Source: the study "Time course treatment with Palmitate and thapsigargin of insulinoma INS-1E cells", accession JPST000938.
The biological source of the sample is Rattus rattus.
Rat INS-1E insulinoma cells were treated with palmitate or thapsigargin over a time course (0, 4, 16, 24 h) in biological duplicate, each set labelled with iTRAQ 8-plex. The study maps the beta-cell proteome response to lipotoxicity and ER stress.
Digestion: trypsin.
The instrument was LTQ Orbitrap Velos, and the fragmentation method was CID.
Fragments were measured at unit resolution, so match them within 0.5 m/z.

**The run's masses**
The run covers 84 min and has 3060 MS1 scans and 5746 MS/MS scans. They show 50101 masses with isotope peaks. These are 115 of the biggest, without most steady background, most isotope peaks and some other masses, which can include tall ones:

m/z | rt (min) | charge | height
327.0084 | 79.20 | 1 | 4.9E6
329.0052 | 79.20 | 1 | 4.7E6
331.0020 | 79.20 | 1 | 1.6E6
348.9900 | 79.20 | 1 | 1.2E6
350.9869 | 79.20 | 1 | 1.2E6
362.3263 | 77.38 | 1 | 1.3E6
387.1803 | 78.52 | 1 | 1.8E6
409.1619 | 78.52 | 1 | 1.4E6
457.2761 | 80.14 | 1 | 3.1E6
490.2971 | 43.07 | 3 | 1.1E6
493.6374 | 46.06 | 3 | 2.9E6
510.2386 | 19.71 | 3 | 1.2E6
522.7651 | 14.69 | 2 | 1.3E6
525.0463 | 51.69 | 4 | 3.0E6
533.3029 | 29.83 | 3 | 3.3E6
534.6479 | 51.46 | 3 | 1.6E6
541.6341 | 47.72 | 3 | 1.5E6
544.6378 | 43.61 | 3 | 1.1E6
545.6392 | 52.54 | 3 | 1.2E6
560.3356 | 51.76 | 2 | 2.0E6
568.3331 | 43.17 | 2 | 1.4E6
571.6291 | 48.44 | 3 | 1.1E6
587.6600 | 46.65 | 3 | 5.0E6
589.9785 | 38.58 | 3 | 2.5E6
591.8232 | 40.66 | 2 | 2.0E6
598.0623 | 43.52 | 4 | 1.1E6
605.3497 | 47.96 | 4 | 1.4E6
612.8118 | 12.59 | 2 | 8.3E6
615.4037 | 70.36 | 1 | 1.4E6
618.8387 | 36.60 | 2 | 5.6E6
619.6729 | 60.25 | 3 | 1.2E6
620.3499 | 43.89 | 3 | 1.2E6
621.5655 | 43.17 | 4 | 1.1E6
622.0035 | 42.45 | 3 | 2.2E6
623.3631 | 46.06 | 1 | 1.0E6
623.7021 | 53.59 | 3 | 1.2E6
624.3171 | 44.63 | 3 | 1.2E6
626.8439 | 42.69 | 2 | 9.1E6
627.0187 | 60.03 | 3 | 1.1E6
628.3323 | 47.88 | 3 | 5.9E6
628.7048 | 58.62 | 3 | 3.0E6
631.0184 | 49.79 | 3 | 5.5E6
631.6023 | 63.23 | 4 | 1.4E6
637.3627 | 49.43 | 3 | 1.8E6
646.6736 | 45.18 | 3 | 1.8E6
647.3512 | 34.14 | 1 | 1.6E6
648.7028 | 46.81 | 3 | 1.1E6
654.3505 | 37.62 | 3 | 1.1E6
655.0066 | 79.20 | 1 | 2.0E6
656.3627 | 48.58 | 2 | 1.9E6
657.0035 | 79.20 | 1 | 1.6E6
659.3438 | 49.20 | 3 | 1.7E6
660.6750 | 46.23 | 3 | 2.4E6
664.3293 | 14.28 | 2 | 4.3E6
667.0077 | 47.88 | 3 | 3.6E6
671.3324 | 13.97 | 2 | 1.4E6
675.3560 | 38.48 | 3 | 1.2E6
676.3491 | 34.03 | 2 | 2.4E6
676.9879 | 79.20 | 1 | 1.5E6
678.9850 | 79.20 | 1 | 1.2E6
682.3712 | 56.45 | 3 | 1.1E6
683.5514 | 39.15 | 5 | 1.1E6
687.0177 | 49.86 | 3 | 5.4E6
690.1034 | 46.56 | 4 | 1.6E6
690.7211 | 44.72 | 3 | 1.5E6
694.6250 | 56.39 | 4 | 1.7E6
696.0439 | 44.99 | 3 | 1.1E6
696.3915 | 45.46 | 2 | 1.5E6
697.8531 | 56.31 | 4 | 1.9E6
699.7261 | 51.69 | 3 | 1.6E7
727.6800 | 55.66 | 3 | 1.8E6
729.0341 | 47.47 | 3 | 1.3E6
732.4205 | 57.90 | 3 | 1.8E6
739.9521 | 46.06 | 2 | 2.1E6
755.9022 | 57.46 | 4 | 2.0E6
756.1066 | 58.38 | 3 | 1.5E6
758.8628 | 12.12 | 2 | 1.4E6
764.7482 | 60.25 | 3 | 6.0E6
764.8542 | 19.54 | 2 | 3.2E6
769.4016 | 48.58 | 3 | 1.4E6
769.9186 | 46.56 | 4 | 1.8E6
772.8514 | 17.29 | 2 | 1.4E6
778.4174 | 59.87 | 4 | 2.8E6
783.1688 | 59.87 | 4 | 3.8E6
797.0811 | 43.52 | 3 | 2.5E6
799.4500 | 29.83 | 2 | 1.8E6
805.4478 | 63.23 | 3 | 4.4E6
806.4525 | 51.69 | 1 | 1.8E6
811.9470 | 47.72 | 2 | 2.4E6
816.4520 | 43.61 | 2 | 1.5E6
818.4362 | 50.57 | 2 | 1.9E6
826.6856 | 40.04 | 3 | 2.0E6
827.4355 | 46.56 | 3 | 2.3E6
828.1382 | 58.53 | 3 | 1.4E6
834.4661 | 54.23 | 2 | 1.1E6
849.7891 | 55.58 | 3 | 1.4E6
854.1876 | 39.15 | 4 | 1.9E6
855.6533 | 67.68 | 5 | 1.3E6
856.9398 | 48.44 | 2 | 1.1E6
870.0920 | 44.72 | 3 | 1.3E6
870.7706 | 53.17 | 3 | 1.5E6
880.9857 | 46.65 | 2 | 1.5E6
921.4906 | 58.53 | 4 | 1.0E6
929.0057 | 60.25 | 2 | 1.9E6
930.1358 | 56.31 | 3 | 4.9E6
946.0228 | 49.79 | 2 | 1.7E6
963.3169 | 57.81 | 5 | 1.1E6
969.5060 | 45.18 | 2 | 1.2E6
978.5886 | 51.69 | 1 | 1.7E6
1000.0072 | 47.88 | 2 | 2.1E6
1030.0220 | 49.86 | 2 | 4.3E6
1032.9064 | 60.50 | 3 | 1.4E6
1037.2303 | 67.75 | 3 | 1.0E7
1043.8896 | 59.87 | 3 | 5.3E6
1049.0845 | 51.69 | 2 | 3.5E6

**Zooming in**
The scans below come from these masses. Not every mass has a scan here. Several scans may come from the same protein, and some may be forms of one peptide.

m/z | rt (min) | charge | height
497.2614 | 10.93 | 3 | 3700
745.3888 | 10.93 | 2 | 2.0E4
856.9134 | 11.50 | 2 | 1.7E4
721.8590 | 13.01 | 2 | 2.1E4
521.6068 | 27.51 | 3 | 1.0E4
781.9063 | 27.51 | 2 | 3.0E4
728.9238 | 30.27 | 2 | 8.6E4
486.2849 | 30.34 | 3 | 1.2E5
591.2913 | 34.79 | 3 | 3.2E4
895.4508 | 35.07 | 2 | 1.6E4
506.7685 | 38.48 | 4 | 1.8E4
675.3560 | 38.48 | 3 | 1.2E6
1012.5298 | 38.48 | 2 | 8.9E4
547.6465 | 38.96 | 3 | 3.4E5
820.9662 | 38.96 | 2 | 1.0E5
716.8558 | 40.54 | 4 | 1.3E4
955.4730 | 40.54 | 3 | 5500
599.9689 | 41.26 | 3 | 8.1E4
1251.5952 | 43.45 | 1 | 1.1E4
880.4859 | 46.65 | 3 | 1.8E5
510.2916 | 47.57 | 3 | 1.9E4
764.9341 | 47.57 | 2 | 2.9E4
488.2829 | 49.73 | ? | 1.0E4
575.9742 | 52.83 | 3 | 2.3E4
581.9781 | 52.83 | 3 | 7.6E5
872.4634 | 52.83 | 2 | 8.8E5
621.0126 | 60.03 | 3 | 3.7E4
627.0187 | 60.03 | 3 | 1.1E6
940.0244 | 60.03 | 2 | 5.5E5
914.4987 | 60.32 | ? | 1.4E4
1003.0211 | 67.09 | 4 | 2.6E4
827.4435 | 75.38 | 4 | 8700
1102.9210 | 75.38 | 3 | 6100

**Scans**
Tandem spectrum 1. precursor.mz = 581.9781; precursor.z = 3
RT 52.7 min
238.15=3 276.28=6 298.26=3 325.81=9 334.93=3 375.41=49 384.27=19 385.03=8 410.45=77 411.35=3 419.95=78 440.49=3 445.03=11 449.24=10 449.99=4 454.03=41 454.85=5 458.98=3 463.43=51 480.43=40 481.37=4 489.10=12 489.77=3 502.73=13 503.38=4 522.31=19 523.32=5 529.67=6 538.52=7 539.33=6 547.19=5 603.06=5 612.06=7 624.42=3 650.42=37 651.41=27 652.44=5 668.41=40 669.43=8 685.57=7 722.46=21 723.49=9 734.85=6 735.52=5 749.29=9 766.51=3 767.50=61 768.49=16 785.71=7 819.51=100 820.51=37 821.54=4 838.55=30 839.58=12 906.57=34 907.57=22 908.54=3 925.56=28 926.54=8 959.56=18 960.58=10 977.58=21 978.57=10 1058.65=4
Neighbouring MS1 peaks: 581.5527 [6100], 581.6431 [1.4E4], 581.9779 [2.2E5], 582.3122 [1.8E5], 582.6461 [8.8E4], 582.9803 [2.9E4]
Peptide candidates:
1. [+304.2054]-DFTVASPAEFVTR (confidence 0.99)
From: Acetyl-CoA carboxylase 1 (Acaca, P11497, Rattus norvegicus)
Fragment matches: 276.28 [y(2)+] | 375.41 [y(3)+] | 384.27 [b(4)++] | 410.45 [y(7)++] | 419.95 [b(5)++] | 445.03 [y(8)-H2O++] | 454.03 [y(8)++] | 463.43 [b(6)++] | 522.31 [y(4)+] | 523.32 [y(4)+ iso1] | 612.06 [b(9)++] | 650.42 [b(3)-H2O+] | 651.41 [y(5)+] | 652.44 [y(5)+ iso1] | 668.41 [b(3)+] | 669.43 [b(3)+ iso1] | 685.57 [b(10)++] | 722.46 [y(6)+] | 723.49 [y(6)+ iso1] | 767.50 [b(4)+] | 768.49 [b(4)+ iso1] | 785.71 [b(12)++] | 819.51 [y(7)+] | 820.51 [y(7)+ iso1] | 838.55 [b(5)+] | 839.58 [b(5)+ iso1] | 906.57 [y(8)+] | 925.56 [b(6)+] | 926.54 [b(6)+ iso1] | 959.56 [y(9)-H2O+] | 960.58 [y(9)-H2O+ iso1] | 977.58 [y(9)+] | 978.57 [y(9)+ iso1] | 1058.65 [y(10)-H2O+]

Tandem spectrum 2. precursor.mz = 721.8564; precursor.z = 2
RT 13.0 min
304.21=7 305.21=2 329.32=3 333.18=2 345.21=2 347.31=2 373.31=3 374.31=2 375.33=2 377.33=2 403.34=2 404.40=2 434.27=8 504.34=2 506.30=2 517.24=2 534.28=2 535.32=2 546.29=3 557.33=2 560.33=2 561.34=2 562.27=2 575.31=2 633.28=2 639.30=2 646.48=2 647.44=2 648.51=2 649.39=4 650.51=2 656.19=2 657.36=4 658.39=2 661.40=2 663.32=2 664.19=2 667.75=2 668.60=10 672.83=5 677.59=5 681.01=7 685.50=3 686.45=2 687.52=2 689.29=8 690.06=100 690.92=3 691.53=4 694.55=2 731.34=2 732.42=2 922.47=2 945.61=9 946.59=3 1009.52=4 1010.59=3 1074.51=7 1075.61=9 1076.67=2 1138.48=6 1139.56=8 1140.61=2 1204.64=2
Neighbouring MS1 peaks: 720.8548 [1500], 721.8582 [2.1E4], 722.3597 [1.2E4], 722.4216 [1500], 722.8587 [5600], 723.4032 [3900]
Peptide candidates:
1. [+304.2054]-ESQM[+15.9949]TIEER (confidence 0.90)
From: Supervillin (Svil, A0A8I6GFU3, Rattus norvegicus)
Fragment matches: 304.21 [y(2)+] | 434.27 [b(1)+] | 504.34 [b(2)-NH3+] | 546.29 [y(4)+] | 649.39 [b(3)+] | 650.51 [b(3)+ iso1] | 1009.52 [y(8)+] | 1010.59 [b(6)+] | 1139.56 [b(7)+] | 1140.61 [b(7)+ iso1]

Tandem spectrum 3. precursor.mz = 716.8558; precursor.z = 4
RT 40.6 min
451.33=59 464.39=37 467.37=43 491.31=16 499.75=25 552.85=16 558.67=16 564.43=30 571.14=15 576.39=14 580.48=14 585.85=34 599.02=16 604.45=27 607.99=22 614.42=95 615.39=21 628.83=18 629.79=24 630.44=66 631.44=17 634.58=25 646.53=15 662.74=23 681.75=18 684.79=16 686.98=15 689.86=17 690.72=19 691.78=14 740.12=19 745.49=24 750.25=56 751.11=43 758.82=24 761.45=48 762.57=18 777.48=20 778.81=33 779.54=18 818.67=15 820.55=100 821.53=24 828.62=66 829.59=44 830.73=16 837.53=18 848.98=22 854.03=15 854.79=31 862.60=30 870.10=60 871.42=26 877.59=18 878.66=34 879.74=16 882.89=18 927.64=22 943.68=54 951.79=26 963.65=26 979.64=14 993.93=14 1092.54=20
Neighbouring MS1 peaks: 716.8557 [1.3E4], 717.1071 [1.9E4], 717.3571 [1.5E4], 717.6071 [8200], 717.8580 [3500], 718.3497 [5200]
Peptide candidates:
1. [+304.2054]-GLGHEEAESADVGTVETTM[+31.9898]YK[+304.2054] (confidence 0.85)
2. other (confidence 0.15)
From: Interferon gamma inducible protein, isoform CRA_a (Ifi47, A6HDU9, Rattus norvegicus)
Fragment matches: 451.33 [y(1)+] | 464.39 [b(6)++] | 499.75 [b(7)++] | 564.43 [b(8)++] | 607.99 [b(9)++] | 614.42 [y(2)+] | 615.39 [y(2)+ iso1] | 750.25 [b(12)++] | 777.48 [y(3)+] | 778.81 [b(13)++ or y(18)+++] | 878.66 [y(4)+] | 879.74 [y(4)+ iso1] | 927.64 [b(6)+] | 943.68 [b(16)++] | 979.64 [y(5)+] | 993.93 [b(17)++]

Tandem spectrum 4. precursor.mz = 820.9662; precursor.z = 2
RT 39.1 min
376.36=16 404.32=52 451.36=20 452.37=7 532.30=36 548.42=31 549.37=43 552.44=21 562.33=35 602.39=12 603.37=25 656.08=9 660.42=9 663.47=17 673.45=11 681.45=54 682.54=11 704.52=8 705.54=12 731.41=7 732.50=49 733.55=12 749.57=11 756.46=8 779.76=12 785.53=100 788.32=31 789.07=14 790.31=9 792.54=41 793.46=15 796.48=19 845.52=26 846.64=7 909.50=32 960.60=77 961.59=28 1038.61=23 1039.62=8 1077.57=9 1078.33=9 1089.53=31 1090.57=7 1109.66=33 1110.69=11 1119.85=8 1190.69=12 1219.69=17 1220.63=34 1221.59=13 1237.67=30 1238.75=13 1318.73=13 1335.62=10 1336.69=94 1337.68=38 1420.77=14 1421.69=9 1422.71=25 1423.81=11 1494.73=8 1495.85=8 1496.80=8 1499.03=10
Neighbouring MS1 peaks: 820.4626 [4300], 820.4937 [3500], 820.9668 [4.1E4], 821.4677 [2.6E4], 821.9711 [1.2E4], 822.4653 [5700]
Peptide candidates:
1. [+304.2054]-VQAELDETK[+304.2054] (confidence 0.99)
From: Synaptobrevin homolog YKT6 (Ykt6, Q5EGY4, Rattus norvegicus)
Fragment matches: 376.36 [a(1)+] | 404.32 [b(1)+] | 451.36 [y(1)+] | 452.37 [y(1)+ iso1] | 532.30 [b(2)+] | 552.44 [y(2)+] | 603.37 [b(3)+] | 663.47 [y(3)-H2O+] | 681.45 [y(3)+] | 682.54 [y(3)+ iso1] | 732.50 [b(4)+] | 733.55 [b(4)+ iso1] | 796.48 [y(4)+] | 845.52 [b(5)+] | 846.64 [b(5)+ iso1] | 909.50 [y(5)+] | 960.60 [b(6)+] | 961.59 [b(6)+ iso1] | 1038.61 [y(6)+] | 1039.62 [y(6)+ iso1] | 1089.53 [b(7)+] | 1090.57 [b(7)+ iso1] | 1109.66 [y(7)+] | 1110.69 [y(7)+ iso1] | 1190.69 [b(8)+] | 1219.69 [y(8)-H2O+] | 1220.63 [y(8)-NH3+] | 1221.59 [y(8)-NH3+ iso1] | 1237.67 [y(8)+] | 1238.75 [y(8)+ iso1]

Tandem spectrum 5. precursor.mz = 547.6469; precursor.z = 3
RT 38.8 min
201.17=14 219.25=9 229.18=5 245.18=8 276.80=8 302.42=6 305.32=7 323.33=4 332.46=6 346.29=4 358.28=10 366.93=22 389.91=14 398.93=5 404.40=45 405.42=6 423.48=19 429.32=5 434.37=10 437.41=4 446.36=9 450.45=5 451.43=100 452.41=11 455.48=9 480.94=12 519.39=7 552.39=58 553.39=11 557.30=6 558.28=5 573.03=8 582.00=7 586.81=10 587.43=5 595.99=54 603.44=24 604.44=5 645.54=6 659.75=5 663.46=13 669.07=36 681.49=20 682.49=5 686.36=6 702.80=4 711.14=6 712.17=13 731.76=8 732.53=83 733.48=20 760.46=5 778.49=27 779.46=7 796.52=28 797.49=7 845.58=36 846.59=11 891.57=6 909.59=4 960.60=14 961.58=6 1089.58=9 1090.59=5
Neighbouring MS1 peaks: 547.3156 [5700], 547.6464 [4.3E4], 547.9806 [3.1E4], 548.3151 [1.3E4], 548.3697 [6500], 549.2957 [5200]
The same neutral mass as scan 4, in a different charge state and at about the same time. Shared peaks include scan 4's b(5)+, b(6)+, b(7)+, y(1)+, y(2)+, y(3)+, y(4)+ and y(5)+.
Peptide candidates:
1. [+304.2054]-VQAELDETK[+304.2054] (confidence 0.99)
From: Synaptobrevin homolog YKT6 (Ykt6, Q5EGY4, Rattus norvegicus)
Fragment matches: 276.80 [y(2)++] | 366.93 [b(4)++] | 389.91 [y(4)-H2O++] | 398.93 [y(4)++] | 404.40 [b(1)+] | 405.42 [b(1)+ iso1] | 423.48 [b(5)++] | 434.37 [y(1)-NH3+] | 446.36 [y(5)-H2O++] | 451.43 [y(1)+] | 452.41 [y(1)+ iso1] | 455.48 [y(5)++] | 480.94 [b(6)++] | 552.39 [y(2)+] | 553.39 [y(2)+ iso1] | 586.81 [b(8)-H2O++] | 595.99 [b(8)++] | 603.44 [b(3)+] | 604.44 [b(3)+ iso1] | 663.46 [y(3)-H2O+] | 681.49 [y(3)+] | 682.49 [y(3)+ iso1] | 732.53 [b(4)+] | 733.48 [b(4)+ iso1] | 778.49 [y(4)-H2O+] | 796.52 [y(4)+] | 797.49 [y(4)+ iso1] | 845.58 [b(5)+] | 846.59 [b(5)+ iso1] | 891.57 [y(5)-H2O+] | 909.59 [y(5)+] | 960.60 [b(6)+] | 961.58 [b(6)+ iso1] | 1089.58 [b(7)+] | 1090.59 [b(7)+ iso1]

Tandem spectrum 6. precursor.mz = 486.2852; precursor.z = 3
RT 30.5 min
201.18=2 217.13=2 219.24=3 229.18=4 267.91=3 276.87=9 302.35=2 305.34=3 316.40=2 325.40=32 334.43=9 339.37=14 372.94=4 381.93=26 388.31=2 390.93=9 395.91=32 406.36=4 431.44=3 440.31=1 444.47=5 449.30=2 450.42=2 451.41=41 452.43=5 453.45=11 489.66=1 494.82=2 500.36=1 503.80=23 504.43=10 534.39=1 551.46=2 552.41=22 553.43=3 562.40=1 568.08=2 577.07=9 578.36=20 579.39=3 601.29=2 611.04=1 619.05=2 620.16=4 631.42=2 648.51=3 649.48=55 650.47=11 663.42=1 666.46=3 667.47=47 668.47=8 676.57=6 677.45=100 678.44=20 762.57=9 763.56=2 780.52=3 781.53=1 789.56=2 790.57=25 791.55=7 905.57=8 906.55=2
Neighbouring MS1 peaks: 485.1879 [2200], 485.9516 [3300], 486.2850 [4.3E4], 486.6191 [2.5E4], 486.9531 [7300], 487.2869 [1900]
Peptide candidates:
1. [+304.2054]-TGDVIDTK[+304.2054] (confidence 0.99)
From: Protein FAM3C (Fam3c, Q810F4, Rattus norvegicus)
Fragment matches: 276.87 [y(2)++] | 334.43 [y(3)++] | 339.37 [b(4)++] | 381.93 [y(4)-H2O++] | 390.93 [y(4)++] | 395.91 [b(5)++] | 406.36 [b(1)+] | 451.41 [y(1)+] | 452.43 [y(1)+ iso1] | 453.45 [b(6)++] | 494.82 [b(7)-H2O++] | 503.80 [b(7)++] | 552.41 [y(2)+] | 553.43 [y(2)+ iso1] | 578.36 [b(3)+] | 579.39 [b(3)+ iso1] | 649.48 [y(3)-H2O+ or a(4)+] | 667.47 [y(3)+] | 668.47 [y(3)+ iso1] | 677.45 [b(4)+] | 678.44 [b(4)+ iso1] | 762.57 [y(4)-H2O+ or a(5)+] | 780.52 [y(4)+] | 781.53 [y(4)+ iso1] | 790.57 [b(5)+] | 791.55 [b(5)+ iso1] | 905.57 [b(6)+] | 906.55 [b(6)+ iso1]

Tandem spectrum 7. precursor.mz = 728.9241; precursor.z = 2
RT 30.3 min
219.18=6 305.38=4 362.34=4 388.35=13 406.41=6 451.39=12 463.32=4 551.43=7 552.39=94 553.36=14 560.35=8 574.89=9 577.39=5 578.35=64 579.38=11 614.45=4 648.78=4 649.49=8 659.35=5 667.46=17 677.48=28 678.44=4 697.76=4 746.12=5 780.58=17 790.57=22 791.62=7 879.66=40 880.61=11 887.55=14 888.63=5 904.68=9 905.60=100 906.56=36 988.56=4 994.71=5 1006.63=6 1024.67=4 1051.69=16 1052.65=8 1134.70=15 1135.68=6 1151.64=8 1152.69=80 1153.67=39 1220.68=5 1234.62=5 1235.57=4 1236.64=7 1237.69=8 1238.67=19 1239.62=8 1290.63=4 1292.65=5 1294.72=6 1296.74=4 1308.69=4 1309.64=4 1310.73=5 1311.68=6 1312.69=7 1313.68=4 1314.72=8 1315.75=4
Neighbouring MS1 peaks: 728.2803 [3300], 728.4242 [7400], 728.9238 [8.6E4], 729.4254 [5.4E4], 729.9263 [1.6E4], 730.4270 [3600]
The same neutral mass as scan 6, at another charge and at about the same time. Recurring here: that scan's b(3)+, b(4)+, b(5)+, b(6)+, y(1)+, y(2)+, y(3)+ and y(4)+.
Peptide candidates:
1. [+304.2054]-TGDVIDTK[+304.2054] (confidence 0.99)
From: Protein FAM3C (Fam3c, Q810F4, Rattus norvegicus)
Fragment matches: 406.41 [b(1)+] | 451.39 [y(1)+] | 463.32 [b(2)+] | 552.39 [y(2)+] | 553.36 [y(2)+ iso1] | 560.35 [b(3)-H2O+] | 578.35 [b(3)+] | 579.38 [b(3)+ iso1] | 667.46 [y(3)+] | 677.48 [b(4)+] | 678.44 [b(4)+ iso1] | 780.58 [y(4)+] | 790.57 [b(5)+] | 791.62 [b(5)+ iso1] | 879.66 [y(5)+] | 880.61 [y(5)+ iso1] | 887.55 [b(6)-H2O+] | 888.63 [b(6)-H2O+ iso1] | 905.60 [b(6)+] | 906.56 [b(6)+ iso1] | 988.56 [b(7)-H2O+] | 994.71 [y(6)+] | 1006.63 [b(7)+] | 1051.69 [y(7)+] | 1052.65 [y(7)+ iso1]

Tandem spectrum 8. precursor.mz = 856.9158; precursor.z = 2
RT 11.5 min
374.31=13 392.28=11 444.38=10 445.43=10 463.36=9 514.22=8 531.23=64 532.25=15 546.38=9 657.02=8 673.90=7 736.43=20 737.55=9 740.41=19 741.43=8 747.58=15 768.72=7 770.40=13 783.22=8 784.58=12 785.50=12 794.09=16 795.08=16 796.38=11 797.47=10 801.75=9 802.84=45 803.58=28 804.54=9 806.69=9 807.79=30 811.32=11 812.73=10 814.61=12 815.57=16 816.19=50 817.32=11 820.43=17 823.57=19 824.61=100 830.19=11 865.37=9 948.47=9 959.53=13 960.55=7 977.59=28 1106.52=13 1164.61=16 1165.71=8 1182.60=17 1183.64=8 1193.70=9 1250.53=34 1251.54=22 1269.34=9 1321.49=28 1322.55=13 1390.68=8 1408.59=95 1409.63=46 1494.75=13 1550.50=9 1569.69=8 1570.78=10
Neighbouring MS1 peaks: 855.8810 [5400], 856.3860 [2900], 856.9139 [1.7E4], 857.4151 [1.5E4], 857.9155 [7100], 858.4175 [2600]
Peptide candidates:
1. [+304.2054]-SAGSEETSESPTAR (confidence 0.99)
From: BCL6 co-repressor-like 1 (Bcorl1, A0ABK0L433, Rattus norvegicus)
Fragment matches: 374.31 [y(7)++] | 392.28 [b(1)+] | 444.38 [y(4)+] | 445.43 [b(2)-H2O+] | 463.36 [b(2)+] | 514.22 [y(5)-NH3+] | 531.23 [y(5)+] | 532.25 [y(5)+ iso1] | 736.43 [b(5)+] | 737.55 [b(5)+ iso1] | 747.58 [y(7)+] | 865.37 [b(6)+] | 948.47 [b(7)-H2O+] | 959.53 [y(9)-H2O+] | 977.59 [y(9)+] | 1106.52 [y(10)+] | 1164.61 [b(9)-H2O+] | 1165.71 [b(9)-H2O+ iso1] | 1182.60 [b(9)+] | 1183.64 [b(9)+ iso1] | 1193.70 [y(11)+] | 1250.53 [y(12)+] | 1321.49 [y(13)+] | 1322.55 [y(13)+ iso1]

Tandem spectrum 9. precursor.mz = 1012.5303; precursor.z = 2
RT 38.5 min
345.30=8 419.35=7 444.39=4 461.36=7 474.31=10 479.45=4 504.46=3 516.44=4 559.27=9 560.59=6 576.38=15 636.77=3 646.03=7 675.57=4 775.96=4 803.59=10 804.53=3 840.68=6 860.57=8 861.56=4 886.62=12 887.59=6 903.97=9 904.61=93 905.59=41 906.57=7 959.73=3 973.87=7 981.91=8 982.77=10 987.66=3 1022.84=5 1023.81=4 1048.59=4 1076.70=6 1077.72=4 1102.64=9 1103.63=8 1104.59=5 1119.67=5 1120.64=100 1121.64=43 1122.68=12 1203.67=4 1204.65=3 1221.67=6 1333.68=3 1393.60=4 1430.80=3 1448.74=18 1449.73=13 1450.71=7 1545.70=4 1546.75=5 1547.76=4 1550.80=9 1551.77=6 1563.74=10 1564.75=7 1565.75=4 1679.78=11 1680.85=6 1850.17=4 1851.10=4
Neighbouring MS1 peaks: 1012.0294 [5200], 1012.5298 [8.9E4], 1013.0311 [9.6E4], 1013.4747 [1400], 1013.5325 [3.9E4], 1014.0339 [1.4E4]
Peptide candidates:
1. [+304.2054]-RDVQTTDTSIEELGR (confidence 0.99)
From: Stomatin-like protein 2, mitochondrial (Stoml2, Q4FZT0, Rattus norvegicus)
Fragment matches: 345.30 [y(3)+] | 461.36 [b(1)+] | 474.31 [y(4)+] | 559.27 [b(2)-NH3+] | 576.38 [b(2)+] | 775.96 [b(11)++] | 803.59 [b(4)+ or y(7)+] | 886.62 [b(5)-H2O+] | 904.61 [b(5)+ or y(8)+] | 987.66 [b(6)-H2O+] | 1102.64 [b(7)-H2O+] | 1120.64 [y(10)+] | 1121.64 [y(10)+ iso1] | 1430.80 [y(13)-H2O+] | 1448.74 [y(13)+] | 1449.73 [y(13)+ iso1] | 1545.70 [y(14)-H2O+] | 1546.75 [y(14)-NH3+] | 1547.76 [y(14)-NH3+ iso1] | 1550.80 [b(11)+] | 1551.77 [b(11)+ iso1] | 1563.74 [y(14)+] | 1564.75 [y(14)+ iso1] | 1679.78 [b(12)+] | 1680.85 [b(12)+ iso1]

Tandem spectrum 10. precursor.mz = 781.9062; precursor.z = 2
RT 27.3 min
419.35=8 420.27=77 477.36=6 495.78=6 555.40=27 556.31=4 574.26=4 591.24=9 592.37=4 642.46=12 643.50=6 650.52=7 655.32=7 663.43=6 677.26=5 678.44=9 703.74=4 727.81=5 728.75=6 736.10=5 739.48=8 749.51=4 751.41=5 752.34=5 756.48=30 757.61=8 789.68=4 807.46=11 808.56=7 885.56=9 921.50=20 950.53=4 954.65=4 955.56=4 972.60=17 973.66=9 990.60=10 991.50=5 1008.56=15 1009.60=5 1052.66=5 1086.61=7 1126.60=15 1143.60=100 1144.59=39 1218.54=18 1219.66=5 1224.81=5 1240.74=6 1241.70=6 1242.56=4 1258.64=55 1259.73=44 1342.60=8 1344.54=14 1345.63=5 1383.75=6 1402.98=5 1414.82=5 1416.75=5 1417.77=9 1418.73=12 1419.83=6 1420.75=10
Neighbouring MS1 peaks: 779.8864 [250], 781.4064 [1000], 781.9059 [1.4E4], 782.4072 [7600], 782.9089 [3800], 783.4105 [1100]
Peptide candidates:
1. [+304.2054]-DGNSENSPLIGR (confidence 0.99)
From: a variant or close relative of Metalloendopeptidase (Bmp1, F1M798, Rattus norvegicus)
Fragment matches: 420.27 [b(1)+] | 477.36 [b(2)+] | 555.40 [y(5)+] | 556.31 [y(5)+ iso1] | 574.26 [b(3)-NH3+] | 591.24 [b(3)+] | 592.37 [b(3)+ iso1] | 642.46 [y(6)+] | 643.50 [y(6)+ iso1] | 650.52 [a(4)+] | 678.44 [b(4)+] | 739.48 [y(7)-NH3+] | 756.48 [y(7)+] | 757.61 [y(7)+ iso1] | 807.46 [b(5)+] | 808.56 [b(5)+ iso1] | 885.56 [y(8)+] | 921.50 [b(6)+] | 954.65 [y(9)-H2O+] | 972.60 [y(9)+] | 973.66 [y(9)+ iso1] | 990.60 [b(7)-H2O+] | 1008.56 [b(7)+] | 1009.60 [b(7)+ iso1] | 1086.61 [y(10)+] | 1126.60 [y(11)-NH3+] | 1143.60 [y(11)+] | 1144.59 [y(11)+ iso1] | 1218.54 [b(9)+] | 1219.66 [b(9)+ iso1]

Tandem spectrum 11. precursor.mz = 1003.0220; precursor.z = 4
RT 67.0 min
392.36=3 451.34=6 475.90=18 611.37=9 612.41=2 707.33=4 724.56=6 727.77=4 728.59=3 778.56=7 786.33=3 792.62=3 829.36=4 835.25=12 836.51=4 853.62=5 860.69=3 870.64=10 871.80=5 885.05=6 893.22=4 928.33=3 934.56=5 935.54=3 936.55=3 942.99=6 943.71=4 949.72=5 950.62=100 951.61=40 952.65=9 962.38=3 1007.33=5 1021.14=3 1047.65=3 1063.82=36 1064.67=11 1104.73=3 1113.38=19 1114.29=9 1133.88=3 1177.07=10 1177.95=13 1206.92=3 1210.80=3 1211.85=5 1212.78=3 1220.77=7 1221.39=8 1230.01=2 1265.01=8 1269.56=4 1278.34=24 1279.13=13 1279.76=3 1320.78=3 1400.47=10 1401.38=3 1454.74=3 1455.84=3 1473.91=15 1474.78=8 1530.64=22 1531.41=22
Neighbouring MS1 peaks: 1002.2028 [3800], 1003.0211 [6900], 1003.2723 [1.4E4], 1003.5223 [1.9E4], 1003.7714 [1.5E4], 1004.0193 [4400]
Peptide candidates:
1. [+304.2054]-NHELSGLNQEELAC[+57.0215]LLVQSDPFFLPEIC[+57.0215]K[+304.2054] (confidence 0.99)
From: Zinc finger CCCH-type antiviral protein 1 (Zc3hav1, Q8K3Y6, Rattus norvegicus)
Fragment matches: 451.34 [y(1)+] | 475.90 [y(5)++] | 611.37 [y(2)+] | 612.41 [y(2)+ iso1] | 724.56 [y(3)+] | 778.56 [b(11)++] | 835.25 [b(12)++] | 853.62 [y(4)+] | 870.64 [b(13)++] | 893.22 [y(12)++] | 950.62 [y(5)+] | 951.61 [y(5)+ iso1] | 1007.33 [b(15)++] | 1063.82 [y(6)+ or b(16)++] | 1113.38 [b(17)++] | 1177.07 [b(18)++] | 1210.80 [y(7)+] | 1220.77 [b(19)++] | 1278.34 [b(20)++] | 1279.76 [b(9)-H2O+] | 1400.47 [b(22)++] | 1473.91 [b(23)++] | 1530.64 [b(24)++]

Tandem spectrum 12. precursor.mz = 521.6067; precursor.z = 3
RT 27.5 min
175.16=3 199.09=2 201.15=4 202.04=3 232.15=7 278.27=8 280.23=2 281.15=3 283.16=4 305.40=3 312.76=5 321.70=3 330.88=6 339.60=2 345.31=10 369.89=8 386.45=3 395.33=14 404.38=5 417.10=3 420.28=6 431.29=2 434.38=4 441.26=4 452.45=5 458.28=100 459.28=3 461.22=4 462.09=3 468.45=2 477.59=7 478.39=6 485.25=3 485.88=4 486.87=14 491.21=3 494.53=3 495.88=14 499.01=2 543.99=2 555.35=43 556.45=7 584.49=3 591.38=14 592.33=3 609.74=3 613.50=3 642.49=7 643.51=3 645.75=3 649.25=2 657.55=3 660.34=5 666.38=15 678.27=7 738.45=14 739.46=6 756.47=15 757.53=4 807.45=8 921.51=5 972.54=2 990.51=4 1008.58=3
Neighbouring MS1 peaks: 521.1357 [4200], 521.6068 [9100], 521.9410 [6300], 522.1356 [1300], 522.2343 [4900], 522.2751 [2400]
Same neutral mass as scan 10, in a different charge state and at about the same time. The peaks in common include scan 10's b(3)+, b(5)+, b(6)+, b(7)+, y(5)+, y(6)+, y(7)+ and y(9)+.
Peptide candidates:
1. [+304.2054]-DGNSENSPLIGR (confidence 0.99)
From: a variant or close relative of Metalloendopeptidase (Bmp1, F1M798, Rattus norvegicus)
Fragment matches: 175.16 [y(1)+] | 232.15 [y(2)+] | 278.27 [y(5)++] | 345.31 [y(3)+] | 369.89 [y(7)-H2O++] | 420.28 [b(1)+] | 458.28 [y(4)+] | 461.22 [b(6)++] | 486.87 [y(9)++] | 495.88 [b(7)-H2O++] | 543.99 [y(10)++] | 555.35 [y(5)+] | 556.45 [y(5)+ iso1] | 591.38 [b(3)+] | 592.33 [b(3)+ iso1] | 642.49 [y(6)+] | 643.51 [y(6)+ iso1] | 660.34 [b(4)-H2O+] | 666.38 [b(10)++] | 738.45 [y(7)-H2O+] | 756.47 [y(7)+] | 757.53 [y(7)+ iso1] | 807.45 [b(5)+] | 921.51 [b(6)+] | 972.54 [y(9)+] | 990.51 [b(7)-H2O+] | 1008.58 [b(7)+]

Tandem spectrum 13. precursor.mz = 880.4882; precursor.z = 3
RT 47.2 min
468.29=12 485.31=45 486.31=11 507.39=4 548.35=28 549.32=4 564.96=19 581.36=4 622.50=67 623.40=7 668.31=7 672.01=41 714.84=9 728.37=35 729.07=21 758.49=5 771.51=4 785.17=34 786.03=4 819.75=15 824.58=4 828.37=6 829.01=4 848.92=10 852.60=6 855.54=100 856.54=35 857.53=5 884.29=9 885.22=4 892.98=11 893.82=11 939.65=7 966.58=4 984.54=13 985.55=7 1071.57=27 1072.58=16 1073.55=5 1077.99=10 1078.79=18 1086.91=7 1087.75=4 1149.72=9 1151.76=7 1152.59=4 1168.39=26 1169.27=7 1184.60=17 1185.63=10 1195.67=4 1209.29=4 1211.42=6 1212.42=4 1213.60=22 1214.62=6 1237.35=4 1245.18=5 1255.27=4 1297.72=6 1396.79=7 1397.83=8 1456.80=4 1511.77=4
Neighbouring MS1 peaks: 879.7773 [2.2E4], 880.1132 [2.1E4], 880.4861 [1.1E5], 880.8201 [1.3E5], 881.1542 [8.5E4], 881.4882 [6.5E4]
Peptide candidates:
1. [+304.2054]-YIK[+304.2054]DDVILSEPSADAPAAR (confidence 0.99)
From: Integral membrane protein 2B (Itm2b, Q5XIE8, Rattus norvegicus)
Fragment matches: 468.29 [b(1)+] | 485.31 [y(5)+] | 486.31 [y(5)+ iso1] | 507.39 [b(3)++] | 564.96 [b(4)++] | 581.36 [b(2)+] | 622.50 [b(5)++] | 672.01 [b(6)++] | 728.37 [b(7)++] | 758.49 [y(8)+] | 785.17 [b(8)++] | 819.75 [b(9)-H2O++] | 855.54 [y(9)+] | 856.54 [y(9)+ iso1] | 884.29 [b(10)-H2O++] | 892.98 [b(10)++] | 984.54 [y(10)+] | 985.55 [y(10)+ iso1] | 1071.57 [y(11)+] | 1072.58 [y(11)+ iso1] | 1184.60 [y(12)+] | 1185.63 [y(12)+ iso1] | 1297.72 [y(13)+] | 1396.79 [y(14)+] | 1397.83 [y(14)+ iso1] | 1511.77 [y(15)+]

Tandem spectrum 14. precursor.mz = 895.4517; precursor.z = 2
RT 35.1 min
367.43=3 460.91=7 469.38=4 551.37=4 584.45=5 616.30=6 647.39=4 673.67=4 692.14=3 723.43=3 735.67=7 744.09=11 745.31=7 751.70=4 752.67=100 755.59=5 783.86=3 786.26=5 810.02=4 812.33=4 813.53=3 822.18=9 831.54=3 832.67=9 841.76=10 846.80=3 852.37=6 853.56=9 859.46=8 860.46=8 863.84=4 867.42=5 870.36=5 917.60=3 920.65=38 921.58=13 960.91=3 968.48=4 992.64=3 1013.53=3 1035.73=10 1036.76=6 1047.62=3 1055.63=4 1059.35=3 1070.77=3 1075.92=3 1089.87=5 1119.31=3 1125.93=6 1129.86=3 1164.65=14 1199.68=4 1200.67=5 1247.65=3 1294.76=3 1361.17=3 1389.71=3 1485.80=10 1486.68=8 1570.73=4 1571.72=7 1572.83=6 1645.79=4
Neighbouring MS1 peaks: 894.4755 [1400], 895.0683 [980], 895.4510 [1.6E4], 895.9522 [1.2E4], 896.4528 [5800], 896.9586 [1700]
Peptide candidates: unknown

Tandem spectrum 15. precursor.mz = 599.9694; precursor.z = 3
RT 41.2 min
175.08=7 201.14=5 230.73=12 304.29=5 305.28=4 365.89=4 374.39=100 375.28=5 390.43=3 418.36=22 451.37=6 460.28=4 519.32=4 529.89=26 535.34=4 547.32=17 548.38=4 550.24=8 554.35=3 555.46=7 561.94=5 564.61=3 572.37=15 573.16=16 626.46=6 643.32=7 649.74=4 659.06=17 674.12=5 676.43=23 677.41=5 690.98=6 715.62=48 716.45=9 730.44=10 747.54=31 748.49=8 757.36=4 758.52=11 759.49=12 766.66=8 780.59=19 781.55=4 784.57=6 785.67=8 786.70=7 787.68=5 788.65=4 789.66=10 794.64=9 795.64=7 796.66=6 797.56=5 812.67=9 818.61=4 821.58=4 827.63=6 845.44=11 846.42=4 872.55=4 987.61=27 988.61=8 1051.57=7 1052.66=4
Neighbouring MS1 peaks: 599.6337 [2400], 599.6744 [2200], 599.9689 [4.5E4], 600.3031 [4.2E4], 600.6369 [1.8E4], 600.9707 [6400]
Peptide candidates:
1. [+304.2054]-IEEM[+15.9949]LDSAERER (confidence 0.99)
From: Double-strand break repair protein MRE11 (Mre11, Q9JIM0, Rattus norvegicus)
Fragment matches: 175.08 [y(1)+] | 230.73 [y(3)++] | 304.29 [y(2)+] | 374.39 [y(6)++] | 390.43 [a(1)+] | 418.36 [b(1)+] | 460.28 [y(3)+] | 519.32 [a(2)+] | 547.32 [b(2)+] | 548.38 [b(2)+ iso1] | 561.94 [y(9)++] | 572.37 [y(4)-NH3+] | 626.46 [y(10)++] | 643.32 [y(5)-NH3+] | 676.43 [b(3)+] | 677.41 [b(3)+ iso1] | 690.98 [y(11)++] | 730.44 [y(6)-NH3+] | 747.54 [y(6)+] | 748.49 [y(6)+ iso1] | 812.67 [b(11)++] | 845.44 [y(7)-NH3+] | 846.42 [y(7)-NH3+ iso1] | 1051.57 [b(6)+] | 1052.66 [b(6)+ iso1]

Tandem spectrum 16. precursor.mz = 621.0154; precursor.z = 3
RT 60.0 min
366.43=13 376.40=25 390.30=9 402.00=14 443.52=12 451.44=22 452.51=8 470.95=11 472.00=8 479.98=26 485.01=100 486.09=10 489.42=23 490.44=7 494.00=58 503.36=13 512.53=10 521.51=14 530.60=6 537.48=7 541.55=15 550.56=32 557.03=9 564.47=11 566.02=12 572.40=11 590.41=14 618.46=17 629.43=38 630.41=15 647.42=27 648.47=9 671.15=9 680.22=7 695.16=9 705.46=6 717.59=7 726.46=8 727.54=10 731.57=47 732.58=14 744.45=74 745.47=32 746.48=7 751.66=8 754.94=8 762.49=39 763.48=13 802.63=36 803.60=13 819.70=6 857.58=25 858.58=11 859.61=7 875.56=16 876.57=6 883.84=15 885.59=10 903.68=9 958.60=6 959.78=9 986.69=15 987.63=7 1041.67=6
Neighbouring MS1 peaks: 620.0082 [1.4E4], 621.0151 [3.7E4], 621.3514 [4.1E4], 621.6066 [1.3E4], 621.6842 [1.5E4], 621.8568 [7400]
Peptide candidates:
1. [+304.2054]-AIELATT[-18.0106]LDGSLTNR (confidence 0.70)
2. [+304.2054]-AIELAT[-18.0106]TLDGSLTNR (confidence 0.20)
3. other (confidence 0.10)
Same sequence; the site is what is uncertain.
From: N(alpha)-acetyltransferase 15, NatA auxiliary subunit (Naa15, D3ZD89, Rattus norvegicus)
Fragment matches (best match): 376.40 [b(1)+] | 390.30 [y(3)+] | 479.98 [y(9)++] | 485.01 [b(7)-H2O++] | 489.42 [b(2)+] | 490.44 [b(2)+ iso1] | 494.00 [b(7)++] | 503.36 [y(4)+] | 530.60 [y(10)++] | 541.55 [b(8)-H2O++] | 550.56 [b(8)++] | 566.02 [y(11)++] | 572.40 [y(5)-H2O+] | 590.41 [y(5)+] | 618.46 [b(3)+] | 629.43 [y(6)-H2O+] | 647.42 [y(6)+] | 648.47 [y(6)+ iso1] | 671.15 [b(11)-H2O++] | 680.22 [b(11)++] | 727.54 [b(12)-H2O++] | 731.57 [b(4)+] | 732.58 [b(4)+ iso1] | 762.49 [y(7)+] | 763.48 [y(7)+ iso1] | 802.63 [b(5)+] | 803.60 [b(5)+ iso1] | 875.56 [y(8)+] | 876.57 [y(8)+ iso1] | 885.59 [b(6)-H2O+] | 903.68 [b(6)+] | 958.60 [y(9)+] | 986.69 [b(7)+] | 987.63 [b(7)+ iso1] | 1041.67 [y(10)-H2O+]

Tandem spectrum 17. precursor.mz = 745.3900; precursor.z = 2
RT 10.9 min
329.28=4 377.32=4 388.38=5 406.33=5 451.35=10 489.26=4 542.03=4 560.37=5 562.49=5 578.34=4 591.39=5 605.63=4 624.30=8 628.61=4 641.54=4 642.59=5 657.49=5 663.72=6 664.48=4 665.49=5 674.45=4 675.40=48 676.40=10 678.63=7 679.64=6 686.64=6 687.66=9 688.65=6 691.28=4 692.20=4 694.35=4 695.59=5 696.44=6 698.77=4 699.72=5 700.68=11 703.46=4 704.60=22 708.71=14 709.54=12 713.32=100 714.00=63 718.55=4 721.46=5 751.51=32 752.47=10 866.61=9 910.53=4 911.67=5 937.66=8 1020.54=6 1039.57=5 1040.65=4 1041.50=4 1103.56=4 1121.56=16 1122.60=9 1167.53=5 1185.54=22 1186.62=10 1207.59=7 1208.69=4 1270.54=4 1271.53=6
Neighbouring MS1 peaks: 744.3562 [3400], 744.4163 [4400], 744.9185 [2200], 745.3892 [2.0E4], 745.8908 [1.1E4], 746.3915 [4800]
Peptide candidates:
1. [+304.2054]-TM[+15.9949]ADGNEK[+304.2054] (confidence 0.90)
From: 14-3-3 protein eta (Ywhah, P68511, Rattus norvegicus)
Fragment matches: 406.33 [b(1)+] | 451.35 [y(1)+] | 562.49 [y(2)-H2O+] | 624.30 [b(3)+] | 694.35 [y(3)+] | 721.46 [b(4)-H2O+] | 751.51 [y(4)+] | 752.47 [y(4)+ iso1] | 866.61 [y(5)+] | 910.53 [b(6)+] | 937.66 [y(6)+] | 1039.57 [b(7)+] | 1040.65 [b(7)+ iso1]

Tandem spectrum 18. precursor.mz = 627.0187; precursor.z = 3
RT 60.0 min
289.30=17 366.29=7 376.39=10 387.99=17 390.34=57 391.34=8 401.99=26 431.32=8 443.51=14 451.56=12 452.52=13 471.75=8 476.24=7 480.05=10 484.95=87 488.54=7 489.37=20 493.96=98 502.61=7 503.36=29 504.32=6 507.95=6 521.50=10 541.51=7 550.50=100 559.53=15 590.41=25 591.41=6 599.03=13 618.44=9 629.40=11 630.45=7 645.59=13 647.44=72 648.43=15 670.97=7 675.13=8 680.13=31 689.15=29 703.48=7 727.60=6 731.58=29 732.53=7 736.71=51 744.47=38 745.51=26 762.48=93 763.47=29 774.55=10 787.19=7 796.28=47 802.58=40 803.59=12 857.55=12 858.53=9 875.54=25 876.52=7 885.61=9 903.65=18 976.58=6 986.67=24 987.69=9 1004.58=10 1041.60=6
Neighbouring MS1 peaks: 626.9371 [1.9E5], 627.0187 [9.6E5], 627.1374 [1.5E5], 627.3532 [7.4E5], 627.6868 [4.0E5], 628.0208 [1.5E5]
Peptide candidates:
1. [+304.2054]-AIELATTLDGSLTNR (confidence 0.99)
From: N(alpha)-acetyltransferase 15, NatA auxiliary subunit (Naa15, D3ZD89, Rattus norvegicus)
Fragment matches: 289.30 [y(2)+] | 376.39 [b(1)+] | 390.34 [y(3)+] | 391.34 [y(3)+ iso1] | 489.37 [b(2)+] | 493.96 [b(7)-H2O++] | 503.36 [y(4)+] | 504.32 [y(4)+ iso1] | 550.50 [b(8)-H2O++] | 559.53 [b(8)++] | 590.41 [y(5)+] | 591.41 [y(5)+ iso1] | 618.44 [b(3)+] | 629.40 [y(6)-H2O+] | 645.59 [b(10)++] | 647.44 [y(6)+] | 648.43 [y(6)+ iso1] | 680.13 [b(11)-H2O++] | 689.15 [b(11)++] | 731.58 [b(4)+] | 732.53 [b(4)+ iso1] | 736.71 [b(12)-H2O++] | 762.48 [y(7)+] | 763.47 [y(7)+ iso1] | 774.55 [a(5)+] | 787.19 [b(13)-H2O++] | 796.28 [b(13)++] | 802.58 [b(5)+] | 803.59 [b(5)+ iso1] | 857.55 [y(8)-H2O+] | 875.54 [y(8)+] | 876.52 [y(8)+ iso1] | 885.61 [b(6)-H2O+] | 903.65 [b(6)+] | 976.58 [y(9)+] | 986.67 [b(7)-H2O+] | 987.69 [b(7)-H2O+ iso1] | 1004.58 [b(7)+]

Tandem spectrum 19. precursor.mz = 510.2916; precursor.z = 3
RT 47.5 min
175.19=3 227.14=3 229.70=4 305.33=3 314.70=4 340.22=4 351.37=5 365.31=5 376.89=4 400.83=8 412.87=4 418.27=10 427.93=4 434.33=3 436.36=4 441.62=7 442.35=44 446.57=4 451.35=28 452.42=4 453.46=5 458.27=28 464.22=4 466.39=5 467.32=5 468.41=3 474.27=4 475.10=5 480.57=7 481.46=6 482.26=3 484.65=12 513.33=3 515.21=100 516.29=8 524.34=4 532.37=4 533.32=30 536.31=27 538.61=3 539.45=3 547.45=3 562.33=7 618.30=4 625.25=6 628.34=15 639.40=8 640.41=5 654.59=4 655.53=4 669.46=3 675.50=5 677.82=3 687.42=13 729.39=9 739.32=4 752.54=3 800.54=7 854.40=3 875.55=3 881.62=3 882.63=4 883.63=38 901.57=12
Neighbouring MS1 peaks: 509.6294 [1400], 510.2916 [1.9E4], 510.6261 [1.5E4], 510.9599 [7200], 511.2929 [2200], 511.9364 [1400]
Peptide candidates:
1. [+304.2054]-LDPGLTLGPGER (confidence 0.99)
From: Kinesin-like protein KIFC1 (Kifc1, Q5XI63, Rattus norvegicus)
Fragment matches: 175.19 [y(1)+] | 314.70 [y(6)++] | 365.31 [y(7)++] | 400.83 [b(5)++] | 418.27 [b(1)+] | 442.35 [b(6)-H2O++] | 451.35 [b(6)++] | 458.27 [y(4)+] | 515.21 [y(5)+] | 516.29 [y(5)+ iso1] | 533.32 [b(2)+] | 536.31 [b(8)++] | 628.34 [y(6)+] | 687.42 [b(4)+] | 729.39 [y(7)+] | 800.54 [b(5)+] | 901.57 [b(6)+]

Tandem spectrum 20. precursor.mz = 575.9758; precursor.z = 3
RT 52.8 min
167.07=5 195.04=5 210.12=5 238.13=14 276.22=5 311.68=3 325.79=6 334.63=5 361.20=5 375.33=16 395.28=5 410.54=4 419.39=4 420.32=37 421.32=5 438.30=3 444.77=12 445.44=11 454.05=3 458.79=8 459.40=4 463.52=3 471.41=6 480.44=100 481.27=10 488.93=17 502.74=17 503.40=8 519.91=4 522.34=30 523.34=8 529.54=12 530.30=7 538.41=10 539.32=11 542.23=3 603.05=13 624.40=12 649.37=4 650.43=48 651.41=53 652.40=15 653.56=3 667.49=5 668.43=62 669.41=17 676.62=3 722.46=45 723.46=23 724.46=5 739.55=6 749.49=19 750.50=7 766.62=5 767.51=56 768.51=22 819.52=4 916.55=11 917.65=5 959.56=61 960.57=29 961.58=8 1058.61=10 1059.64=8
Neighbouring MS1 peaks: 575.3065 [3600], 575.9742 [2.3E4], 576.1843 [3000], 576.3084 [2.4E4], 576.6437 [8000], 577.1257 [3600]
Compared with scan 1, this peptide measures about 18.01 Da lighter. Shared peaks include that scan's b(3)+, b(4)+, y(2)+, y(3)+, y(4)+, y(5)+, y(6)+ and y(7)+. Moved by the same mass, divided by the ion's charge: that scan's b(9)++ to 603.05, b(10)++ to 676.62, y(8)++ to 444.77, y(9)+ to 959.56.
Peptide candidates:
1. [+304.2054]-DFTVAS[-18.0106]PAEFVTR (confidence 0.90)
From: Acetyl-CoA carboxylase 1 (Acaca, P11497, Rattus norvegicus)
Fragment matches: 276.22 [y(2)+] | 375.33 [y(3)+] | 420.32 [b(1)+] | 421.32 [b(1)+ iso1] | 444.77 [y(8)++] | 471.41 [y(9)-H2O++] | 480.44 [y(9)++] | 502.74 [b(7)++] | 522.34 [y(4)+] | 523.34 [y(4)+ iso1] | 529.54 [b(8)-H2O++] | 538.41 [b(8)++] | 539.32 [a(2)+] | 603.05 [b(9)++] | 650.43 [b(3)-H2O+] | 651.41 [y(5)+] | 652.40 [y(5)+ iso1] | 667.49 [b(10)-H2O++] | 668.43 [b(3)+] | 669.41 [b(3)+ iso1] | 676.62 [b(10)++] | 722.46 [y(6)+] | 723.46 [y(6)+ iso1] | 749.49 [b(4)-H2O+] | 750.50 [b(4)-H2O+ iso1] | 767.51 [b(4)+] | 768.51 [b(4)+ iso1] | 819.52 [y(7)+] | 959.56 [y(9)+] | 960.57 [y(9)+ iso1] | 1058.61 [y(10)+] | 1059.64 [y(10)+ iso1]

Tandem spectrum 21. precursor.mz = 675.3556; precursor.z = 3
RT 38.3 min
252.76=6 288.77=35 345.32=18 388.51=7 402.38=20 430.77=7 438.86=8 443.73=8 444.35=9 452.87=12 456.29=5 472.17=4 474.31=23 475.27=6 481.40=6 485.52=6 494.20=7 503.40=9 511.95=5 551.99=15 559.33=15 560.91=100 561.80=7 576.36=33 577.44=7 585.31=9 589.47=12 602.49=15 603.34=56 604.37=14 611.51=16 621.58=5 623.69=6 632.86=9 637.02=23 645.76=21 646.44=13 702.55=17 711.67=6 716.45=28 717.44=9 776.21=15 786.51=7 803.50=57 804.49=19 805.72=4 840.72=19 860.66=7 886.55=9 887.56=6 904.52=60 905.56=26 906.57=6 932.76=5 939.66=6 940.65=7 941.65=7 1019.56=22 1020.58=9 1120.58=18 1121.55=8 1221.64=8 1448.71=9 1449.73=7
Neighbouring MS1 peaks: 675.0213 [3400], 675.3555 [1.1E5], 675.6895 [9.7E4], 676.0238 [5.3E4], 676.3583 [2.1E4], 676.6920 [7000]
The same neutral mass as scan 9, in a different charge state and at about the same time. Shared peaks include scan 9's b(2)+, b(11)++, y(3)+, y(4)+ and y(13)+.
Peptide candidates:
1. [+304.2054]-RDVQTTDTSIEELGR (confidence 0.99)
From: Stomatin-like protein 2, mitochondrial (Stoml2, Q4FZT0, Rattus norvegicus)
Fragment matches: 288.77 [b(2)++] | 345.32 [y(3)+] | 402.38 [y(7)++ or b(4)++] | 443.73 [y(8)-H2O++ or b(5)-H2O++] | 452.87 [y(8)++ or b(5)++] | 456.29 [y(4)-H2O+] | 474.31 [y(4)+] | 475.27 [y(4)+ iso1] | 503.40 [b(6)++] | 551.99 [b(7)-H2O++ or y(10)-H2O++] | 559.33 [b(2)-NH3+] | 560.91 [y(10)++ or b(7)++] | 576.36 [b(2)+] | 577.44 [b(2)+ iso1] | 585.31 [y(5)-H2O+] | 602.49 [b(8)-H2O++ or y(11)-H2O++] | 603.34 [y(5)+] | 604.37 [y(5)+ iso1] | 611.51 [y(11)++ or b(8)++] | 702.55 [b(10)-H2O++] | 711.67 [b(10)++] | 716.45 [y(6)+] | 717.44 [y(6)+ iso1] | 776.21 [b(11)++] | 803.50 [y(7)+ or b(4)+] | 840.72 [b(12)++] | 886.55 [b(5)-H2O+] | 904.52 [y(8)+ or b(5)+] | 1019.56 [y(9)+] | 1020.58 [y(9)+ iso1] | 1120.58 [y(10)+ or b(7)+] | 1221.64 [y(11)+ or b(8)+] | 1448.71 [y(13)+] | 1449.73 [y(13)+ iso1]

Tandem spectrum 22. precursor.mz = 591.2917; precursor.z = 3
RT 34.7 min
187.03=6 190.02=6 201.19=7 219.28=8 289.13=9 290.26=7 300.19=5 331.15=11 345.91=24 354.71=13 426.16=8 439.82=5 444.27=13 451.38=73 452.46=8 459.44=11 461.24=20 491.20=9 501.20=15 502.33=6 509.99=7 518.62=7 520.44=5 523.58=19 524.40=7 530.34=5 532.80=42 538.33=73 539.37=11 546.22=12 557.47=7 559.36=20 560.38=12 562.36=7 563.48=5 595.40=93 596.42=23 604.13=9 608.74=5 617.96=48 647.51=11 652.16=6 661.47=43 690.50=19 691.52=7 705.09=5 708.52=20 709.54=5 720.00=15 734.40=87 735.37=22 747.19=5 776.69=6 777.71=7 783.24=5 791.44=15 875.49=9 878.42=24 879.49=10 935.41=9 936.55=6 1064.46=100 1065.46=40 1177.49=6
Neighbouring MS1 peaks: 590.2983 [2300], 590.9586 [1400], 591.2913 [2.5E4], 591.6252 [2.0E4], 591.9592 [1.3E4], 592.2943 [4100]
Peptide candidates:
1. [+42.0106]-M[+15.9949]DRLC[+57.0215]GSGELGSK[+304.2054] (confidence 0.99)
From: ATP-binding cassette sub-family C member 3 (Abcc3, O88563, Rattus norvegicus)
Fragment matches: 190.02 [b(1)+] | 354.71 [y(4)++] | 439.82 [b(7)++] | 444.27 [b(3)-NH3+] | 451.38 [y(1)+] | 452.46 [y(1)+ iso1] | 459.44 [b(8)-H2O++] | 461.24 [b(3)+] | 491.20 [y(7)++] | 532.80 [b(9)++] | 538.33 [y(2)+] | 539.37 [y(2)+ iso1] | 595.40 [y(3)+] | 596.42 [y(3)+ iso1] | 617.96 [b(11)++] | 647.51 [y(10)-H2O++] | 661.47 [b(12)++] | 690.50 [y(4)-H2O+] | 708.52 [y(4)+] | 709.54 [y(4)+ iso1] | 734.40 [b(5)+] | 735.37 [b(5)+ iso1] | 791.44 [b(6)+] | 878.42 [b(7)+] | 879.49 [b(7)+ iso1] | 935.41 [b(8)+] | 936.55 [b(8)+ iso1] | 1064.46 [b(9)+] | 1065.46 [b(9)+ iso1] | 1177.49 [b(10)+]

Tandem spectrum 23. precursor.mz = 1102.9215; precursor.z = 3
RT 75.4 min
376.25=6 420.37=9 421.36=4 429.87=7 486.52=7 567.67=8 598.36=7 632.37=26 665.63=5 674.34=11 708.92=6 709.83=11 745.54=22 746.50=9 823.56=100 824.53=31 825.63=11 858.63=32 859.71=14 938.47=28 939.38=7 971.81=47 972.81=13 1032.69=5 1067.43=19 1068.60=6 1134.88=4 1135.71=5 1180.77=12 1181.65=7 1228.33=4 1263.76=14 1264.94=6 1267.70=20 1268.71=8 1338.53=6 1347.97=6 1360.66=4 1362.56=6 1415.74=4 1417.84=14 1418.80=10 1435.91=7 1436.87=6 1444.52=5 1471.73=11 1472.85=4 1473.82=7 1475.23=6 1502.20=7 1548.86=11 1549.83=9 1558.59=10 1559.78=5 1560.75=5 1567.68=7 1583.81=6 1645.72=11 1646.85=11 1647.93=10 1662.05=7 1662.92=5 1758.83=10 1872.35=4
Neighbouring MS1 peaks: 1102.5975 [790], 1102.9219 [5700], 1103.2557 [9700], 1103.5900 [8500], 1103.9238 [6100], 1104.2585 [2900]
Peptide candidates:
1. [+304.2054]-DLVILLYETALLSSGFSLEDPQTHANR (confidence 0.99)
From: Heat shock protein HSP 90-alpha (Hsp90aa1, P82995, Rattus norvegicus)
Fragment matches: 420.37 [b(1)+] | 598.36 [y(5)+] | 632.37 [b(3)+] | 745.54 [b(4)+] | 746.50 [b(4)+ iso1] | 823.56 [y(7)+ or y(15)++] | 858.63 [b(5)+] | 859.71 [b(5)+ iso1] | 938.47 [y(8)+] | 939.38 [y(8)+ iso1] | 971.81 [b(6)+ or y(18)++] | 1067.43 [y(9)+] | 1068.60 [y(9)+ iso1] | 1134.88 [b(7)+] | 1180.77 [y(10)+] | 1181.65 [y(10)+ iso1] | 1263.76 [b(8)+] | 1264.94 [b(8)+ iso1] | 1267.70 [y(11)+] | 1268.71 [y(11)+ iso1] | 1338.53 [y(24)++] | 1417.84 [b(10)-H2O+] | 1418.80 [b(10)-H2O+ iso1] | 1435.91 [b(10)+] | 1436.87 [b(10)+ iso1] | 1444.52 [y(26)++] | 1471.73 [y(13)+] | 1472.85 [y(13)+ iso1] | 1548.86 [b(11)+] | 1549.83 [b(11)+ iso1] | 1558.59 [y(14)+ or b(26)-NH3++] | 1645.72 [y(15)+] | 1646.85 [y(15)+ iso1] | 1662.05 [b(12)+] | 1662.92 [b(12)+ iso1] | 1758.83 [y(16)+]

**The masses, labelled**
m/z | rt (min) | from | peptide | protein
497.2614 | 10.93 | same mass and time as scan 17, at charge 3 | [+304.2054]-TM[+15.9949]ADGNEK[+304.2054] | Ywhah
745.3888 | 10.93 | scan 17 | [+304.2054]-TM[+15.9949]ADGNEK[+304.2054] | Ywhah
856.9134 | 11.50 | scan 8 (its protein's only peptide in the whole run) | [+304.2054]-SAGSEETSESPTAR | Bcorl1 (rests on one peptide)
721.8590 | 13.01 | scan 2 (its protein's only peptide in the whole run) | [+304.2054]-ESQM[+15.9949]TIEER | Svil (rests on one peptide)
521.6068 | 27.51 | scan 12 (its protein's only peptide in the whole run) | [+304.2054]-DGNSENSPLIGR | a variant or close relative of Bmp1 (rests on one peptide)
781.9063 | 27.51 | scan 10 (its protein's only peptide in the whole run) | [+304.2054]-DGNSENSPLIGR | a variant or close relative of Bmp1 (rests on one peptide)
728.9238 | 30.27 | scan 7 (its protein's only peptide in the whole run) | [+304.2054]-TGDVIDTK[+304.2054] | Fam3c (rests on one peptide)
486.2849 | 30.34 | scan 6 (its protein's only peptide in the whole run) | [+304.2054]-TGDVIDTK[+304.2054] | Fam3c (rests on one peptide)
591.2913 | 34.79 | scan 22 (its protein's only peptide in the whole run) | [+42.0106]-M[+15.9949]DRLC[+57.0215]GSGELGSK[+304.2054] | Abcc3 (rests on one peptide)
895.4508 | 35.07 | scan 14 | unknown | -
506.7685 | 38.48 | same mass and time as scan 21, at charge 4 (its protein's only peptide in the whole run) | [+304.2054]-RDVQTTDTSIEELGR | Stoml2 (rests on one peptide)
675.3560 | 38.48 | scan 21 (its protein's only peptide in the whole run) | [+304.2054]-RDVQTTDTSIEELGR | Stoml2 (rests on one peptide)
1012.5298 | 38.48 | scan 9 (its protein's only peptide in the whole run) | [+304.2054]-RDVQTTDTSIEELGR | Stoml2 (rests on one peptide)
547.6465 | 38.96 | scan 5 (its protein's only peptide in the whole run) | [+304.2054]-VQAELDETK[+304.2054] | Ykt6 (rests on one peptide)
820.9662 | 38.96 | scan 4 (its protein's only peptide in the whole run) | [+304.2054]-VQAELDETK[+304.2054] | Ykt6 (rests on one peptide)
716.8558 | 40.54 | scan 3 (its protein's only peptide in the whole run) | [+304.2054]-GLGHEEAESADVGTVETTM[+31.9898]YK[+304.2054] | Ifi47 (rests on one peptide)
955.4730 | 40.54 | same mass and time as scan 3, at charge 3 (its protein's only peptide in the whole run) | [+304.2054]-GLGHEEAESADVGTVETTM[+31.9898]YK[+304.2054] | Ifi47 (rests on one peptide)
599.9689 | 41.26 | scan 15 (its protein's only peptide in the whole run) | [+304.2054]-IEEM[+15.9949]LDSAERER | Mre11 (rests on one peptide)
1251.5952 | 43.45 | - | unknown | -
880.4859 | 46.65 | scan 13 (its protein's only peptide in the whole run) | [+304.2054]-YIK[+304.2054]DDVILSEPSADAPAAR | Itm2b (rests on one peptide)
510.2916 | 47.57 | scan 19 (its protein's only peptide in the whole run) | [+304.2054]-LDPGLTLGPGER | Kifc1 (rests on one peptide)
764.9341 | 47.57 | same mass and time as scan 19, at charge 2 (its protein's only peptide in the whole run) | [+304.2054]-LDPGLTLGPGER | Kifc1 (rests on one peptide)
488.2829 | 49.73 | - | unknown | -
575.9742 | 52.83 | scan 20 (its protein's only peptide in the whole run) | [+304.2054]-DFTVAS[-18.0106]PAEFVTR | Acaca (rests on one peptide)
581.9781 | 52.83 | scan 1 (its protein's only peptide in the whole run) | [+304.2054]-DFTVASPAEFVTR | Acaca (rests on one peptide)
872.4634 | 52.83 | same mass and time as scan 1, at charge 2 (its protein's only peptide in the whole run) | [+304.2054]-DFTVASPAEFVTR | Acaca (rests on one peptide)
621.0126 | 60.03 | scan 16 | [+304.2054]-AIELATT[-18.0106]LDGSLTNR (site uncertain) | Naa15
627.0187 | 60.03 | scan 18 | [+304.2054]-AIELATTLDGSLTNR | Naa15
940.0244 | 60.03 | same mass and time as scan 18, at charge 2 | [+304.2054]-AIELATTLDGSLTNR | Naa15
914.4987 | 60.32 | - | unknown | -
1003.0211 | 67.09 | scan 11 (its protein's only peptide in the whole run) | [+304.2054]-NHELSGLNQEELAC[+57.0215]LLVQSDPFFLPEIC[+57.0215]K[+304.2054] | Zc3hav1 (rests on one peptide)
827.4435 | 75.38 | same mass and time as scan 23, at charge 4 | [+304.2054]-DLVILLYETALLSSGFSLEDPQTHANR | Hsp90aa1
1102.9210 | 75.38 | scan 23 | [+304.2054]-DLVILLYETALLSSGFSLEDPQTHANR | Hsp90aa1